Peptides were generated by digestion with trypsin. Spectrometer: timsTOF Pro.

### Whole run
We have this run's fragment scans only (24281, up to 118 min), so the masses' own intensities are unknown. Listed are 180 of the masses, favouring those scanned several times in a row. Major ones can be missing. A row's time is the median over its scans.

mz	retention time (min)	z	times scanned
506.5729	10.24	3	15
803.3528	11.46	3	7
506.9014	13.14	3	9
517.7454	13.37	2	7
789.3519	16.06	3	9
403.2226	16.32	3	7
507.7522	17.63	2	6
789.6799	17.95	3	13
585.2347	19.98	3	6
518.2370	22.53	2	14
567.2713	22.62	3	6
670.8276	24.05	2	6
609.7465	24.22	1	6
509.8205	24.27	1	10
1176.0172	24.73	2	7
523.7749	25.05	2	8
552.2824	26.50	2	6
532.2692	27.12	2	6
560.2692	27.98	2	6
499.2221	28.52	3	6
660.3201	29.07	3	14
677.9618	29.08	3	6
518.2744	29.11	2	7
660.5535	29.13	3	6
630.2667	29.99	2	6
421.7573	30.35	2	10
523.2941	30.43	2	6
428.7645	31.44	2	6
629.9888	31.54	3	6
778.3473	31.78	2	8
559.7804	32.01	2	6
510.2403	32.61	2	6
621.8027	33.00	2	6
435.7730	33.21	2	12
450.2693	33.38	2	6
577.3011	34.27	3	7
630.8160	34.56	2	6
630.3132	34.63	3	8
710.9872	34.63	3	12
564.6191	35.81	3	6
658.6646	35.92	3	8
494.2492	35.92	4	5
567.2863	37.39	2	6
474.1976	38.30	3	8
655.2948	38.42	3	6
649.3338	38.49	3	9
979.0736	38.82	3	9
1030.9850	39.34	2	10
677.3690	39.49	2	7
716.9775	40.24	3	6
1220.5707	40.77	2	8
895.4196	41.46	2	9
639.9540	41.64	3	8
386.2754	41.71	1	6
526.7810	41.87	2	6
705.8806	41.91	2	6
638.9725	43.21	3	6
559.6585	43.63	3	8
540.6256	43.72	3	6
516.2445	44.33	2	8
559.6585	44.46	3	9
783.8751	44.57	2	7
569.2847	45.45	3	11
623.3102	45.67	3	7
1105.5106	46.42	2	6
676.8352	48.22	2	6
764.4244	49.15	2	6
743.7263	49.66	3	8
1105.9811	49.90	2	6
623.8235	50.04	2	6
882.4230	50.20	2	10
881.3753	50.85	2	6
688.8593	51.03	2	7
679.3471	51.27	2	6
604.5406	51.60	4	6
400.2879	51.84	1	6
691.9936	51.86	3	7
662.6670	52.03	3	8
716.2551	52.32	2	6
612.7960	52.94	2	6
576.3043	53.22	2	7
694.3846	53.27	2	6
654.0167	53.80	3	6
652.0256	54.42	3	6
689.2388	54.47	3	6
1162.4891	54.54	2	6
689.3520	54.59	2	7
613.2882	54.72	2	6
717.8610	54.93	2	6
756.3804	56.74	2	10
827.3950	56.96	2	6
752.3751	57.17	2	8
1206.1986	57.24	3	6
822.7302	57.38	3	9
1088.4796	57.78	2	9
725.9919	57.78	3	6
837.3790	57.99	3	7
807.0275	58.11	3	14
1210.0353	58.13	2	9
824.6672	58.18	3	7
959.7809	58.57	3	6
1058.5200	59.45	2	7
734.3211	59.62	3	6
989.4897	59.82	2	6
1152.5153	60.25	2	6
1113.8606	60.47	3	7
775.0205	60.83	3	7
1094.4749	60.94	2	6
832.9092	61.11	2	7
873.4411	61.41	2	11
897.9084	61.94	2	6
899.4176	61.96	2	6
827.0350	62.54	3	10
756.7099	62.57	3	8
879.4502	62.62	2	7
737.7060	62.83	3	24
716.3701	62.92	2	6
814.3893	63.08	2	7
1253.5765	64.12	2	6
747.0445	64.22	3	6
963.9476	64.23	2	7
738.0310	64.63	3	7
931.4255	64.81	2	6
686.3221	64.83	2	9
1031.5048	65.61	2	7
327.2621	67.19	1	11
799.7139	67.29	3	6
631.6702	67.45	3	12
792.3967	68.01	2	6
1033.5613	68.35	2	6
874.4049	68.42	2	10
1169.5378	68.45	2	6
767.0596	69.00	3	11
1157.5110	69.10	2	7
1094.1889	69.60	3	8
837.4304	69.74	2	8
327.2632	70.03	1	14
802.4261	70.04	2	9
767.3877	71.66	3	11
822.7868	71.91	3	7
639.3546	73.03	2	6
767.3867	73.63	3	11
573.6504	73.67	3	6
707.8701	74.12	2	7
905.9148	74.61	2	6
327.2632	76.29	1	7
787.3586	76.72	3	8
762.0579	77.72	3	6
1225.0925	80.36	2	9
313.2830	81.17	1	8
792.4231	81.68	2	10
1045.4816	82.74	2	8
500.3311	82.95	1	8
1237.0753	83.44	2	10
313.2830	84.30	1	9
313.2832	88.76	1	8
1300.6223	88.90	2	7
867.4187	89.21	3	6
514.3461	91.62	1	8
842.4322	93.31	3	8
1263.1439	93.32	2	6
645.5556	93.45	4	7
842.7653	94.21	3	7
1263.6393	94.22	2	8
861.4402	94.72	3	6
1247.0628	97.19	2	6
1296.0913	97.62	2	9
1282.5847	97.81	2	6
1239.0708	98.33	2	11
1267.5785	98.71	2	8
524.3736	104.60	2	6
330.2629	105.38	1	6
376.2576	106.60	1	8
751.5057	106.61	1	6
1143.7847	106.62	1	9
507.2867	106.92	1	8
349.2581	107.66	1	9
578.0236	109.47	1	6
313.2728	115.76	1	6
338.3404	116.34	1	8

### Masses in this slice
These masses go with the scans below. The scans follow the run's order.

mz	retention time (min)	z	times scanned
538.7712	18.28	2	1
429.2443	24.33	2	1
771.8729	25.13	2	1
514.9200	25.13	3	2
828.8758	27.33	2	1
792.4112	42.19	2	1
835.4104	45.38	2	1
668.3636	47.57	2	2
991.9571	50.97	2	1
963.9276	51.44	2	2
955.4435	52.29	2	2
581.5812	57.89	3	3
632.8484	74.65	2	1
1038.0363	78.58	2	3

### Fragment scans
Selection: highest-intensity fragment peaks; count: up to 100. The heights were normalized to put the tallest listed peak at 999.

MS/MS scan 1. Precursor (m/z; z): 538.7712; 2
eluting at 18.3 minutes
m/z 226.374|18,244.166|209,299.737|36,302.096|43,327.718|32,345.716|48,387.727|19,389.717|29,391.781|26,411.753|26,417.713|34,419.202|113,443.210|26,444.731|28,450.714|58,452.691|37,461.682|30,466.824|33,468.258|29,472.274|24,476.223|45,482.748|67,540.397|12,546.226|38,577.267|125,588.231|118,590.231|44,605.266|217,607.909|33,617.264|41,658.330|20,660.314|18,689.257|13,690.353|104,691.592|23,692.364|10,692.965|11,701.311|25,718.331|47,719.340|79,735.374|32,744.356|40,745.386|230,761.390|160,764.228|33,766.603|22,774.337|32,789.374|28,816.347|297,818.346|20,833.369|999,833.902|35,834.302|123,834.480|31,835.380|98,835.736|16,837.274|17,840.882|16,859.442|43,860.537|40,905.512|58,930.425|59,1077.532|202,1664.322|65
Peaks accounted for: 244.166 -> y2 | 472.274 -> y4 | 658.330 -> y6 | 419.202 -> b3 | 476.223 -> b4 | 605.266 -> b5 | 833.369 -> b7 | 930.425 -> b8 | 588.231 -> b5-NH3 | 816.347 -> b7-NH3 | 577.267 -> a5 | 302.096 -> int(DGE)
Suggested sequence: RFDGEIDPK (0.99)

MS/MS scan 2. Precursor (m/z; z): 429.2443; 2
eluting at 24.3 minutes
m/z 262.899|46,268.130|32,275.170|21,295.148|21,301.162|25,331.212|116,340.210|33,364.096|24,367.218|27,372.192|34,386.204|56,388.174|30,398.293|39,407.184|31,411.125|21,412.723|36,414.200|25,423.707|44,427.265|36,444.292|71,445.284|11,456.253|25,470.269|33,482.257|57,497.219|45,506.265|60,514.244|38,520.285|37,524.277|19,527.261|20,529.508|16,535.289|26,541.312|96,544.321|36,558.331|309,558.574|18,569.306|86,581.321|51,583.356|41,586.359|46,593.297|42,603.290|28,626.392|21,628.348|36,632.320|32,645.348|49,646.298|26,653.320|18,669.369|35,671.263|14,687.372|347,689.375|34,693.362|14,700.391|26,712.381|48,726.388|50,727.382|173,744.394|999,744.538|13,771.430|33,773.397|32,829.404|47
Peaks accounted for: 331.212 -> y3 | 444.292 -> y4 | 558.331 -> y5 | 687.372 -> y6 | 744.394 -> y7 | 414.200 -> b4 | 427.265 -> y4-NH3 | 541.312 -> y5-NH3 | 669.369 -> y6-H2O | 726.388 -> y7-H2O | 727.382 -> y7-NH3 | 386.204 -> a4
Suggested sequence: IGENIGVR (0.99)

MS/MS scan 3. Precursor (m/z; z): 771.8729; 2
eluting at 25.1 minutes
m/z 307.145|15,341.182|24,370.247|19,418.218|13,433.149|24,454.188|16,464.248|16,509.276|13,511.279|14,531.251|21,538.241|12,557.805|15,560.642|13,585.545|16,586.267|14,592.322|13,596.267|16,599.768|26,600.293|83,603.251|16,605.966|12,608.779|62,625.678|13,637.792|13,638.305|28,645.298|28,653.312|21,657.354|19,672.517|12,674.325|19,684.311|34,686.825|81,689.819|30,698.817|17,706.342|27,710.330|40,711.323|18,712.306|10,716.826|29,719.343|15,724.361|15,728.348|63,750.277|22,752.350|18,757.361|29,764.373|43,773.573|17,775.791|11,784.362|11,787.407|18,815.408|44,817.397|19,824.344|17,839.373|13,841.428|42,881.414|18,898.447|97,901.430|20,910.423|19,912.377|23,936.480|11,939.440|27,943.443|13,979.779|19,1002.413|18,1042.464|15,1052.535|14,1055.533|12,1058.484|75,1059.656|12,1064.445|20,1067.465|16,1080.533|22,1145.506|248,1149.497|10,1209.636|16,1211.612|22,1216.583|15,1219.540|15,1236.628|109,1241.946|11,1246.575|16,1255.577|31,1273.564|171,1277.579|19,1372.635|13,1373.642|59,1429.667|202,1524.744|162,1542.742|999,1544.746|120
Peaks accounted for: 307.145 -> y2 | 600.293 -> y5 | 728.348 -> y6 | 841.428 -> y7 | 898.447 -> y8 | 1058.484 -> y9 | 1145.506 -> y10 | 608.779 -> y11^2 | 1273.564 -> y12 | 1372.635 -> y13 | 686.825 -> y13^2 | 1429.667 -> y14 | 645.298 -> b7 | 815.408 -> b9 | 1080.533 -> b11 | 1236.628 -> b13 | 698.817 -> b14^2 | 711.323 -> y6-NH3 | 881.414 -> y8-NH3 | 599.768 -> y11-H2O^2 | 1255.577 -> y12-H2O | 706.342 -> y14-H2O^2 | 684.311 -> b8-H2O | 689.819 -> b14-H2O^2 | 787.407 -> a9 | 1542.742 -> precursor | 454.188 -> int(HGVC[+57.0215])
Suggested sequence: LGVGASC[+57.0215]GIQHGVC[+57.0215]K (0.99)

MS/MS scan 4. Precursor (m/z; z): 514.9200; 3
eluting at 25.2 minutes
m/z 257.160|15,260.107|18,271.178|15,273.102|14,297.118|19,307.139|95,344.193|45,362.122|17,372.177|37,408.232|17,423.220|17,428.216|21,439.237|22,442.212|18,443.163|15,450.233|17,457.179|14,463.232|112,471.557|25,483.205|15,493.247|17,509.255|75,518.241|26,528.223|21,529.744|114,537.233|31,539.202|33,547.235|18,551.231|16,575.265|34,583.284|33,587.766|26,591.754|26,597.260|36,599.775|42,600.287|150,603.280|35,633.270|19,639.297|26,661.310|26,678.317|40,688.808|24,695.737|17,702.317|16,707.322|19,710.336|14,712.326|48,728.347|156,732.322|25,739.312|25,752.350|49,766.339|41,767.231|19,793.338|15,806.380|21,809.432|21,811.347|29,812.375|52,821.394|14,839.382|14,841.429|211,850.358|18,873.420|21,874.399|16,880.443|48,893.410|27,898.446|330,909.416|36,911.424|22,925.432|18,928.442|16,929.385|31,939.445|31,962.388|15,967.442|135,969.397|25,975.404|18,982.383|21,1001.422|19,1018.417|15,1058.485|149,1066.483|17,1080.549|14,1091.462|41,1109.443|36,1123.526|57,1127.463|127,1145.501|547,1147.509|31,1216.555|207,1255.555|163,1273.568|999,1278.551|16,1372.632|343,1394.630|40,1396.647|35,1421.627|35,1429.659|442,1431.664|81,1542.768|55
The same neutral mass as scan 3, at another charge and at about the same time. Shared peaks include scan 3's y6, y7, y8, y9, y10, y12, y13 and y14.
Peaks accounted for: 307.139 -> y2 | 463.232 -> y4 | 600.287 -> y5 | 728.347 -> y6 | 841.429 -> y7 | 898.446 -> y8 | 1058.485 -> y9 | 529.744 -> y9^2 | 1145.501 -> y10 | 1216.555 -> y11 | 1273.568 -> y12 | 1372.632 -> y13 | 1429.659 -> y14 | 702.317 -> b8 | 1396.647 -> b14 | 599.775 -> y11-H2O^2 | 1255.555 -> y12-H2O | 678.317 -> y13-NH3^2 | 925.432 -> b10-H2O | 260.107 -> int(VC[+57.0215])
Suggested sequence: LGVGASC[+57.0215]GIQHGVC[+57.0215]K (0.99)

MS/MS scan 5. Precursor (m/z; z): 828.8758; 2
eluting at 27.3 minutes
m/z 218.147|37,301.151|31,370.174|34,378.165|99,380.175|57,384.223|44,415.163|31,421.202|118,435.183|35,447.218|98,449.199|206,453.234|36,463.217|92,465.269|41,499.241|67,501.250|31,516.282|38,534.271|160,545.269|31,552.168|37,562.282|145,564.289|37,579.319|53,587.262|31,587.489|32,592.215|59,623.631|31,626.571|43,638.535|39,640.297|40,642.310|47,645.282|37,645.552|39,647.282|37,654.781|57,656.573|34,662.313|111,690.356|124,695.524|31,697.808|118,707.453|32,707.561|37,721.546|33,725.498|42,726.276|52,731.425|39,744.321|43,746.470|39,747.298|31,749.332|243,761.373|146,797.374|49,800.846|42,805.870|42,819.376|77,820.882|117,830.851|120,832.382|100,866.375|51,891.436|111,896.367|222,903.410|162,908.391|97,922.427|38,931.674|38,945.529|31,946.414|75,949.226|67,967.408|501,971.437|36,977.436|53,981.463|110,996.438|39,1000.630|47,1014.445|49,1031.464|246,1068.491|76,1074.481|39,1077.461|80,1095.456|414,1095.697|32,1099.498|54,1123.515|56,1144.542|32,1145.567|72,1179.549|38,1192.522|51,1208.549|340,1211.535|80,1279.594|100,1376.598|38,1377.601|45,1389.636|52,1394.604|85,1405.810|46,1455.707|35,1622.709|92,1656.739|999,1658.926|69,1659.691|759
Peaks accounted for: 218.147 -> y2 | 447.218 -> y4 | 662.313 -> y6 | 749.332 -> y7 | 896.367 -> y8 | 967.408 -> y9 | 1095.456 -> y10 | 1208.549 -> y11 | 1279.594 -> y12 | 640.297 -> y12^2 | 1394.604 -> y13 | 697.808 -> y13^2 | 378.165 -> b3 | 449.199 -> b4 | 562.282 -> b5 | 690.356 -> b6 | 761.373 -> b7 | 1123.515 -> b10 | 645.282 -> y6-NH3 | 903.410 -> y9-CH4SO | 1031.464 -> y10-CH4SO | 1077.461 -> y10-H2O | 1376.598 -> y13-H2O | 1377.601 -> y13-NH3 | 977.436 -> b9-H2O | 1192.522 -> b11-H2O | 421.202 -> a4 | 1656.739 -> precursor | 384.223 -> int(ALQA)
Suggested sequence: YVDALQAM[+15.9949]SQSDNAK (0.99)

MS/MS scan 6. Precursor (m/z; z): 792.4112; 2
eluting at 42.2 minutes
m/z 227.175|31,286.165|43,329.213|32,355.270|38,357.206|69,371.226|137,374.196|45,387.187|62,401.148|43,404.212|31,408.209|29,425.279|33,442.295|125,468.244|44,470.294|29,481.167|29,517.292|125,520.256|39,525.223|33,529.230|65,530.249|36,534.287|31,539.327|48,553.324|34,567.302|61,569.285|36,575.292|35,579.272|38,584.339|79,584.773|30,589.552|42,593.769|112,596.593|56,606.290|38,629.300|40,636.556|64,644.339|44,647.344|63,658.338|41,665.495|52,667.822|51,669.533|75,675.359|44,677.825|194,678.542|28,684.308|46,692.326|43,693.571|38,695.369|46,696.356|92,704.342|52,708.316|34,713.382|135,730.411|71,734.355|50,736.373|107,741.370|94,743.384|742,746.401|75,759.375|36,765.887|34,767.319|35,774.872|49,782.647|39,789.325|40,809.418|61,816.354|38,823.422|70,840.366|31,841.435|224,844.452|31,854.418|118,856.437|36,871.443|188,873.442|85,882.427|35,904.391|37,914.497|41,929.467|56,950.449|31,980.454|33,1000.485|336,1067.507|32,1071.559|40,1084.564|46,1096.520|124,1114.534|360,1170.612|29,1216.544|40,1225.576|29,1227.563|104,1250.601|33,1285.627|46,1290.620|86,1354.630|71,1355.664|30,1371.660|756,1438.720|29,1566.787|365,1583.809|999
Peaks accounted for: 404.212 -> y3 | 517.292 -> y4 | 743.384 -> y6 | 871.443 -> y7 | 1000.485 -> y8 | 1114.534 -> y9 | 1371.660 -> y12 | 357.206 -> b4 | 470.294 -> b5 | 584.339 -> b6 | 713.382 -> b7 | 841.435 -> b8 | 387.187 -> y3-NH3 | 629.300 -> y5-NH3 | 854.418 -> y7-NH3 | 1096.520 -> y9-H2O | 1354.630 -> y12-NH3 | 677.825 -> y12-NH3^2 | 567.302 -> b6-NH3 | 695.369 -> b7-H2O | 696.356 -> b7-NH3 | 823.422 -> b8-H2O | 329.213 -> a4 | 1583.809 -> precursor | 468.244 -> int(QPEL)
Suggested sequence: LVSGLNEQPELQEK (0.99)

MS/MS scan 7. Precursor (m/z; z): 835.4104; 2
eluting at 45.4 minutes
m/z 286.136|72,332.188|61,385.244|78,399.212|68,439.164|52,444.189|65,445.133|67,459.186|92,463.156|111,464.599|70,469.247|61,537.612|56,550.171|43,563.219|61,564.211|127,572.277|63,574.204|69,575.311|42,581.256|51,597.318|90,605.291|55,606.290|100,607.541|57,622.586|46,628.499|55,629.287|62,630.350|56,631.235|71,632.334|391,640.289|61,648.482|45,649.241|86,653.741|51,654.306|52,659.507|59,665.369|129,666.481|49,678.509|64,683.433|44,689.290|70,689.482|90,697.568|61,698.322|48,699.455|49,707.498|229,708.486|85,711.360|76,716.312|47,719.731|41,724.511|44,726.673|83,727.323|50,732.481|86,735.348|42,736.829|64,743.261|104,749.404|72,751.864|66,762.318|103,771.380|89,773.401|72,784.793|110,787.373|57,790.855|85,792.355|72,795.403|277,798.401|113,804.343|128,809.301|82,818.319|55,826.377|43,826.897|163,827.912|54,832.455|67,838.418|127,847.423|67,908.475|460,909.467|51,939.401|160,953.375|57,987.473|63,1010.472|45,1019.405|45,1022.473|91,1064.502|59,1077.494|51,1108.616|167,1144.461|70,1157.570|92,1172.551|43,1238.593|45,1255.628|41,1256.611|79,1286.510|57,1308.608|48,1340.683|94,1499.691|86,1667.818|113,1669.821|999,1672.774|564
Peaks accounted for: 332.188 -> y3 | 575.311 -> y6 | 632.334 -> y7 | 795.403 -> y8 | 908.475 -> y9 | 1108.616 -> y11 | 1255.628 -> y12 | 1499.691 -> y14 | 286.136 -> b3 | 649.241 -> b6 | 762.318 -> b7 | 1238.593 -> y12-NH3 | 631.235 -> b6-H2O | 1077.494 -> b10-H2O | 826.897 -> precursor-NH3^2
Suggested sequence: VADEM[+15.9949]SILYGGSVNAK (0.99)

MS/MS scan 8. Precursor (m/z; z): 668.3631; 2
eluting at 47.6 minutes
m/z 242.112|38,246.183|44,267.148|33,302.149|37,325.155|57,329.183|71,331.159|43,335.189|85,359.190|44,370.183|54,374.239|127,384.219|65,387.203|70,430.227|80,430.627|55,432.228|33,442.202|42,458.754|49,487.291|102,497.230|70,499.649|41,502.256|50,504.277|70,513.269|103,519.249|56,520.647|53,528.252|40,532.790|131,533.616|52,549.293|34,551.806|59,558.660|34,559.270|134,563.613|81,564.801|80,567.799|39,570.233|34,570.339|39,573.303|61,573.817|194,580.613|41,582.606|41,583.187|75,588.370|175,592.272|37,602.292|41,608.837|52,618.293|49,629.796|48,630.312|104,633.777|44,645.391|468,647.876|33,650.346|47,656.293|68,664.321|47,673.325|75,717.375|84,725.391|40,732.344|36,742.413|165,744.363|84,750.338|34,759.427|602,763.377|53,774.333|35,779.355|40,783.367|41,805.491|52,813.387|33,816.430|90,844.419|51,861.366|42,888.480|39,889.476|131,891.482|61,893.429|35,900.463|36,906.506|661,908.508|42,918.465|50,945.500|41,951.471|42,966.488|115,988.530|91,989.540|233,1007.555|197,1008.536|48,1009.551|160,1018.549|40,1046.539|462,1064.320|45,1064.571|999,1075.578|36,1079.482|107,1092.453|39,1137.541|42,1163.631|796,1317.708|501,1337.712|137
Peaks accounted for: 246.183 -> y2 | 374.239 -> y4 | 588.370 -> y6 | 645.391 -> y7 | 759.427 -> y8 | 906.506 -> y9 | 1007.555 -> y10 | 504.277 -> y10^2 | 1064.571 -> y11 | 532.790 -> y11^2 | 1163.631 -> y12 | 329.183 -> b4 | 430.227 -> b5 | 742.413 -> y8-NH3 | 888.480 -> y9-H2O | 889.476 -> y9-NH3 | 989.540 -> y10-H2O | 573.817 -> y12-NH3^2 | 608.837 -> y13-H2O^2 | 673.325 -> b7-H2O
Suggested sequence: TAVGTFNGTLAGVK (0.99)

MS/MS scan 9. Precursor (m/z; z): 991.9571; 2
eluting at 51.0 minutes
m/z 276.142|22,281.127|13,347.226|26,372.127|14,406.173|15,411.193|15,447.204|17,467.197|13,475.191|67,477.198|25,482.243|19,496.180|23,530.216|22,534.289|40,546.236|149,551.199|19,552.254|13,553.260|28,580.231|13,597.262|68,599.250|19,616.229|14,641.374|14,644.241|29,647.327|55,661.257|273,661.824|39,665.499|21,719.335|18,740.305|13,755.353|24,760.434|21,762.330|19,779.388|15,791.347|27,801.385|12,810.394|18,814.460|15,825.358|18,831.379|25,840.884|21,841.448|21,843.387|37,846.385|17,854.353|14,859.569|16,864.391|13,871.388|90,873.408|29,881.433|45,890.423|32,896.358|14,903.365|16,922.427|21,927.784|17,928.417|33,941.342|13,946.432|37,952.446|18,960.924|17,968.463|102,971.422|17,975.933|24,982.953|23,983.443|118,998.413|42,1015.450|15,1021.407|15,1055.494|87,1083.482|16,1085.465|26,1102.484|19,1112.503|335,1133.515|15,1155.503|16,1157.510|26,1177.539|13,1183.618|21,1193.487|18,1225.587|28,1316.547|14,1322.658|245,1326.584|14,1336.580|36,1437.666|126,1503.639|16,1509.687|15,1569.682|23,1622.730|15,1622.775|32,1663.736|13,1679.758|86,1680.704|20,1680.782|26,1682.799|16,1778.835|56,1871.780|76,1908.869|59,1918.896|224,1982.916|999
Peaks accounted for: 347.226 -> y3 | 647.327 -> y6 | 810.394 -> y7 | 881.433 -> y8 | 968.463 -> y9 | 1055.494 -> y10 | 1112.503 -> y11 | 1225.587 -> y12 | 1322.658 -> y13 | 661.824 -> y13^2 | 1437.666 -> y14 | 719.335 -> y14^2 | 1622.775 -> y16 | 1679.758 -> y17 | 1778.835 -> y18 | 475.191 -> b4 | 546.236 -> b5 | 661.257 -> b6 | 871.388 -> b8 | 928.417 -> b9 | 1015.450 -> b10 | 1102.484 -> b11 | 1336.580 -> b13 | 864.391 -> y8-NH3 | 831.379 -> y17-H2O^2 | 411.193 -> b4-CH4SO | 597.262 -> b6-CH4SO | 644.241 -> b6-NH3 | 740.305 -> b7-H2O | 854.353 -> b8-NH3 | 998.413 -> b10-NH3 | 1085.465 -> b11-NH3 | 1155.503 -> b12-H2O | 276.142 -> a2 | 982.953 -> precursor-H2O^2 | 983.443 -> precursor-NH3^2
Suggested sequence: [+57.0215]-M[+15.9949]VGNADPIGSSAYNDALSK (0.90)

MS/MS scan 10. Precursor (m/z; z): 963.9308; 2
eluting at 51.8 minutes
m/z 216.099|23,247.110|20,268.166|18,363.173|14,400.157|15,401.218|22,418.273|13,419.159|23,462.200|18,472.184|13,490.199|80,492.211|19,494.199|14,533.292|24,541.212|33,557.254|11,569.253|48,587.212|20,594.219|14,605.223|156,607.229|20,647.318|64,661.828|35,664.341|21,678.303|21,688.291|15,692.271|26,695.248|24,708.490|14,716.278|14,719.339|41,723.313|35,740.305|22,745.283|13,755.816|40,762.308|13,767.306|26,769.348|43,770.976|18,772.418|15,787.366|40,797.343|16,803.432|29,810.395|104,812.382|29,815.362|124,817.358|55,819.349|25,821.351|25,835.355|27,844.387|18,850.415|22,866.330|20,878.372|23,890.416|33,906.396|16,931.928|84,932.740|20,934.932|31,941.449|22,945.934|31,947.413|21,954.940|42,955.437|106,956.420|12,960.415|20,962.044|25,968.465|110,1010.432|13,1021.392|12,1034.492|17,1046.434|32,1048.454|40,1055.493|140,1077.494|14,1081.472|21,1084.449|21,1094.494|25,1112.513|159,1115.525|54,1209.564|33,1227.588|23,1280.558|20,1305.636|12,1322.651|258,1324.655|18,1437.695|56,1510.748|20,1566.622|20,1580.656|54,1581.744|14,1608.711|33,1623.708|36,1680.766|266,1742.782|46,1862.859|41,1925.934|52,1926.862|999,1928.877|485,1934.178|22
Relative to scan 9, this peptide measures about 56.05 Da lighter. The peaks in common include that scan's y7, y9, y10, y11, y13, y13^2, y14 and y14^2. Moved by the same mass: scan 9's b11 to 1046.434.
Peaks accounted for: 418.273 -> y4 | 533.292 -> y5 | 810.395 -> y7 | 968.465 -> y9 | 1055.493 -> y10 | 1112.513 -> y11 | 1322.651 -> y13 | 661.828 -> y13^2 | 1437.695 -> y14 | 719.339 -> y14^2 | 812.382 -> y16^2 | 1680.766 -> y17 | 890.416 -> y18^2 | 247.110 -> b2 | 419.159 -> b4 | 490.199 -> b5 | 605.223 -> b6 | 815.362 -> b8 | 1046.434 -> b11 | 1280.558 -> b13 | 1580.656 -> b16 | 1094.494 -> y11-H2O | 1305.636 -> y13-NH3 | 472.184 -> b5-H2O | 587.212 -> b6-H2O | 797.343 -> b8-H2O | 462.200 -> a5 | 787.366 -> a8 | 954.940 -> precursor-H2O^2 | 955.437 -> precursor-NH3^2 | 1926.862 -> precursor | 268.166 -> int(PIG)
Suggested sequence: M[+15.9949]VGN[+0.9840]ADPIGSSAYNDALSK (0.98)

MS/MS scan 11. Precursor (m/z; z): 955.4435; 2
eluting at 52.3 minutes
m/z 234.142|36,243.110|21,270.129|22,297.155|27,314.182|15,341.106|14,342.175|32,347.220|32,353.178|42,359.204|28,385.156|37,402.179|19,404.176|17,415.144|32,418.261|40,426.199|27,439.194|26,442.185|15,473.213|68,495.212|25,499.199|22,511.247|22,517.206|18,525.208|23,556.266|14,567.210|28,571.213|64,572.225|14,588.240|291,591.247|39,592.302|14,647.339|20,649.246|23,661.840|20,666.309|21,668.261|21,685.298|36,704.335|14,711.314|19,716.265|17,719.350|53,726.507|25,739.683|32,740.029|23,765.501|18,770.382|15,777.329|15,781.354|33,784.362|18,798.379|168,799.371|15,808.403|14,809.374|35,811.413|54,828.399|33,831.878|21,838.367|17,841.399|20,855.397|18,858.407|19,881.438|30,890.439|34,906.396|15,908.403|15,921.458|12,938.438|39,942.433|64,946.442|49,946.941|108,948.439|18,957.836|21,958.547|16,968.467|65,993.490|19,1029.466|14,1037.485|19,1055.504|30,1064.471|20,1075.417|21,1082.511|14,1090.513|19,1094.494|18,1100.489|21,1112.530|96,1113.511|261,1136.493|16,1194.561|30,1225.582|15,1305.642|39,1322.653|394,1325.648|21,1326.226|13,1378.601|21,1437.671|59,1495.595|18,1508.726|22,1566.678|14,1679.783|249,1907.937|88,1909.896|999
Relative to scan 9, the neutral mass is about 73.03 Da lighter. Recurring here: scan 9's y9, y10, y12, y13, y13^2, y14, y14^2 and y17. Shifted by that mass: that scan's b5 to 473.213, b6 to 588.240, b8 to 798.379, b9 to 855.397, b10 to 942.433.
Peaks accounted for: 234.142 -> y2 | 418.261 -> y4 | 647.339 -> y6 | 881.438 -> y8 | 968.467 -> y9 | 1055.504 -> y10 | 1112.530 -> y11 | 1225.582 -> y12 | 1322.653 -> y13 | 661.840 -> y13^2 | 1437.671 -> y14 | 719.350 -> y14^2 | 1508.726 -> y15 | 1679.783 -> y17 | 402.179 -> b4 | 473.213 -> b5 | 588.240 -> b6 | 685.298 -> b7 | 798.379 -> b8 | 855.397 -> b9 | 942.433 -> b10 | 1029.466 -> b11 | 1100.489 -> b12 | 1037.485 -> y10-H2O | 1094.494 -> y11-H2O | 1305.642 -> y13-NH3 | 831.878 -> y17-NH3^2 | 270.129 -> b3-H2O | 385.156 -> b4-NH3 | 571.213 -> b6-NH3 | 668.261 -> b7-NH3 | 781.354 -> b8-NH3 | 838.367 -> b9-NH3 | 1082.511 -> b12-H2O | 770.382 -> a8 | 946.442 -> precursor-H2O^2 | 946.941 -> precursor-NH3^2 | 1909.896 -> precursor | 243.110 -> int(GNA) | 342.175 -> int(VGNA)
Suggested sequence: MVGNADPIGSSAYNDALSK (0.99)

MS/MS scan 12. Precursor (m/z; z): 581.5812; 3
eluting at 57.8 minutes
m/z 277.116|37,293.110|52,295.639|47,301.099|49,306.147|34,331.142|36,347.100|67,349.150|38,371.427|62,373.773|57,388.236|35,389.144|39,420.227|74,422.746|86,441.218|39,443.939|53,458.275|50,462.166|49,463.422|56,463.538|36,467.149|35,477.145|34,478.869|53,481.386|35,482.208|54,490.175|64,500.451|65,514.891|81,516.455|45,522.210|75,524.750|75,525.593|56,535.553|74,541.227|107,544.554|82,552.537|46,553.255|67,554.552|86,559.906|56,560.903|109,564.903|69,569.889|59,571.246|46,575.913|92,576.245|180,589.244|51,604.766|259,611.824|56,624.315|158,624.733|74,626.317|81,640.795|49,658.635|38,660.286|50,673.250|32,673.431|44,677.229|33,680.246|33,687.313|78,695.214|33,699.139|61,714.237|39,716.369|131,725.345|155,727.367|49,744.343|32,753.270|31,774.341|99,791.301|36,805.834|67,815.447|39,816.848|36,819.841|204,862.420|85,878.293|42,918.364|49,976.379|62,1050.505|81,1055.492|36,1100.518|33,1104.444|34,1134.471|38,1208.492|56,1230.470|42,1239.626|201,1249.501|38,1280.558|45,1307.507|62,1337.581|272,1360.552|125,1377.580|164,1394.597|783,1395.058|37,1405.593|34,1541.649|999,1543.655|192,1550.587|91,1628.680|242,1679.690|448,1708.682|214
Peaks accounted for: 420.227 -> y3 | 624.315 -> y5 | 862.420 -> y7 | 524.750 -> y8^2 | 604.766 -> y9^2 | 1337.581 -> y10 | 1394.597 -> y11 | 1541.649 -> y12 | 1628.680 -> y13 | 349.150 -> b3 | 660.286 -> y10-H2O^2 | 1377.580 -> y11-NH3 | 805.834 -> y13-H2O^2 | 331.142 -> b3-H2O | 389.144 -> b4-NH3 | 677.229 -> b6-H2O | 575.913 -> precursor-NH3^3 | 306.147 -> int(TGF) | 347.100 -> int(GEC[+57.0215]) | 576.245 -> precursor-NH3^3 isotope
Suggested sequence: NSFGEC[+57.0215]WHTGFWSK (0.99)

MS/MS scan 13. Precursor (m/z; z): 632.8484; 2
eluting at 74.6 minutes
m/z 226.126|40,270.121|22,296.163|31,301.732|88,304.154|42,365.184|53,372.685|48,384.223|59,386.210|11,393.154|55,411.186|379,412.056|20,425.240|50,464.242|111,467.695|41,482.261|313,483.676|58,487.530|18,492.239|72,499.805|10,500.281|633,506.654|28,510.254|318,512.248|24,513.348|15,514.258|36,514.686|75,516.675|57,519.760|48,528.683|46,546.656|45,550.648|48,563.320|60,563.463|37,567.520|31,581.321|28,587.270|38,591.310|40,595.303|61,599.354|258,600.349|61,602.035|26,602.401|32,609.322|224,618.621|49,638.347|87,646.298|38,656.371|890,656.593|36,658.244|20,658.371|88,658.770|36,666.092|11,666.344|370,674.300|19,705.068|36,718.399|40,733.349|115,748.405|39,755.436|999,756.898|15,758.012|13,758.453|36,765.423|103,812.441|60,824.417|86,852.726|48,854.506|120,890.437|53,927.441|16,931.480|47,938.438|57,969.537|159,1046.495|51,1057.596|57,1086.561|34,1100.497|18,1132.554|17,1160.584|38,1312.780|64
Peaks accounted for: 500.281 -> y4 | 599.354 -> y5 | 656.371 -> y6 | 755.436 -> y7 | 854.506 -> y8 | 969.537 -> y9 | 296.163 -> b3 | 411.186 -> b4 | 510.254 -> b5 | 609.322 -> b6 | 666.344 -> b7 | 492.239 -> b5-H2O | 591.310 -> b6-H2O | 482.261 -> a5 | 638.347 -> a7 | 425.240 -> int(VPVE)
Suggested sequence: [-17.0265]-QLADVVGVPVER (0.99)

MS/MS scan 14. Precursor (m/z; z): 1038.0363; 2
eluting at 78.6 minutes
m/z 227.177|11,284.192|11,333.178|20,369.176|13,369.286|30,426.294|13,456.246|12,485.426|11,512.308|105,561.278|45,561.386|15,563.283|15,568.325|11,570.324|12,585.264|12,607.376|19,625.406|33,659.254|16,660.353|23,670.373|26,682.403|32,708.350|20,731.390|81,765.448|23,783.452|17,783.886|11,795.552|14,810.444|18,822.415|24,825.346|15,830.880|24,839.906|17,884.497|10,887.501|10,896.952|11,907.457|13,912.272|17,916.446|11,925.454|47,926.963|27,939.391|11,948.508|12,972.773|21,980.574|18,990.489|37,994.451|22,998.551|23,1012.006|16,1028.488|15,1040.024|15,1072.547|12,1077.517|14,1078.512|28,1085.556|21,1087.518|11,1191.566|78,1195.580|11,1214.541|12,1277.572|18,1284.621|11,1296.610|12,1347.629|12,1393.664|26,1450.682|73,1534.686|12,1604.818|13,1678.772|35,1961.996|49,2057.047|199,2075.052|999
Peaks accounted for: 333.178 -> y3 | 561.278 -> y5 | 660.353 -> y6 | 731.390 -> y7 | 990.489 -> y9 | 1077.517 -> y10 | 1191.566 -> y11 | 1393.664 -> y13 | 1450.682 -> y14 | 1678.772 -> y16 | 839.906 -> y16^2 | 1961.996 -> y19 | 227.177 -> b2 | 284.192 -> b3 | 512.308 -> b5 | 682.403 -> b7 | 783.452 -> b8 | 884.497 -> b9 | 998.551 -> b10 | 830.880 -> y16-H2O^2 | 916.446 -> y18-NH3^2 | 607.376 -> b6-H2O | 765.448 -> b8-H2O | 2075.052 -> precursor
Suggested sequence: IIGIDLGTTNSC[+57.0215]VAVLDGEK (0.99)

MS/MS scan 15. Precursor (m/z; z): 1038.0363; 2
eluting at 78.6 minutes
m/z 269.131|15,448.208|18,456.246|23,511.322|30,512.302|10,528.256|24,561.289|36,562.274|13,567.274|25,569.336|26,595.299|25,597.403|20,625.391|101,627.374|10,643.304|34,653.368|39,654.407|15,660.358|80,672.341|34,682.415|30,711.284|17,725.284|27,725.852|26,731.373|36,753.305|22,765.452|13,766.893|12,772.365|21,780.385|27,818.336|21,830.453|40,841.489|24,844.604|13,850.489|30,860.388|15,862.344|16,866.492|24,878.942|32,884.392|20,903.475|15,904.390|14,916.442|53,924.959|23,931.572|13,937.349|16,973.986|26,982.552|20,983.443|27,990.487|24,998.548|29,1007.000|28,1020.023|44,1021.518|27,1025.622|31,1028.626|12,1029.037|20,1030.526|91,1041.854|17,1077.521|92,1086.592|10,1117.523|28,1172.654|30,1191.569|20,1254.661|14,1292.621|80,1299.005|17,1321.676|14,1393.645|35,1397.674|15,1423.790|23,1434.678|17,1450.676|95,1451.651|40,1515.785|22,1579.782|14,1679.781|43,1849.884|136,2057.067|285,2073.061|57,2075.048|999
The same precursor as scan 14 and at about the same time. Recurring here: scan 14's b10, y5, y6, y9, y10, y11, y13 and y14.
Peaks accounted for: 448.208 -> y4 | 561.289 -> y5 | 660.358 -> y6 | 830.453 -> y8 | 990.487 -> y9 | 1077.521 -> y10 | 1191.569 -> y11 | 1292.621 -> y12 | 1393.645 -> y13 | 1450.676 -> y14 | 725.852 -> y14^2 | 924.959 -> y18^2 | 512.302 -> b5 | 625.391 -> b6 | 682.415 -> b7 | 998.548 -> b10 | 916.442 -> y18-NH3^2 | 765.452 -> b8-H2O | 866.492 -> b9-H2O | 1029.037 -> precursor-H2O^2
Suggested sequence: IIGIDLGTTNSC[+57.0215]VAVLDGEK (0.99)

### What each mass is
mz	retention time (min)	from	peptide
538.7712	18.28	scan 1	RFDGEIDPK
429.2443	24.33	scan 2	IGENIGVR
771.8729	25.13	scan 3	LGVGASC[+57.0215]GIQHGVC[+57.0215]K
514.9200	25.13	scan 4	LGVGASC[+57.0215]GIQHGVC[+57.0215]K
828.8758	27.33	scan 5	YVDALQAM[+15.9949]SQSDNAK
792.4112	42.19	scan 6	LVSGLNEQPELQEK
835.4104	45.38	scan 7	VADEM[+15.9949]SILYGGSVNAK
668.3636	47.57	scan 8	TAVGTFNGTLAGVK
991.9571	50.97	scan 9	[+57.0215]-M[+15.9949]VGNADPIGSSAYNDALSK
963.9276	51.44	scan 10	M[+15.9949]VGN[+0.9840]ADPIGSSAYNDALSK
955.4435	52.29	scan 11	MVGNADPIGSSAYNDALSK
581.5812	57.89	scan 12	NSFGEC[+57.0215]WHTGFWSK
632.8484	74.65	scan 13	[-17.0265]-QLADVVGVPVER
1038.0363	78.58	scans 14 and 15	IIGIDLGTTNSC[+57.0215]VAVLDGEK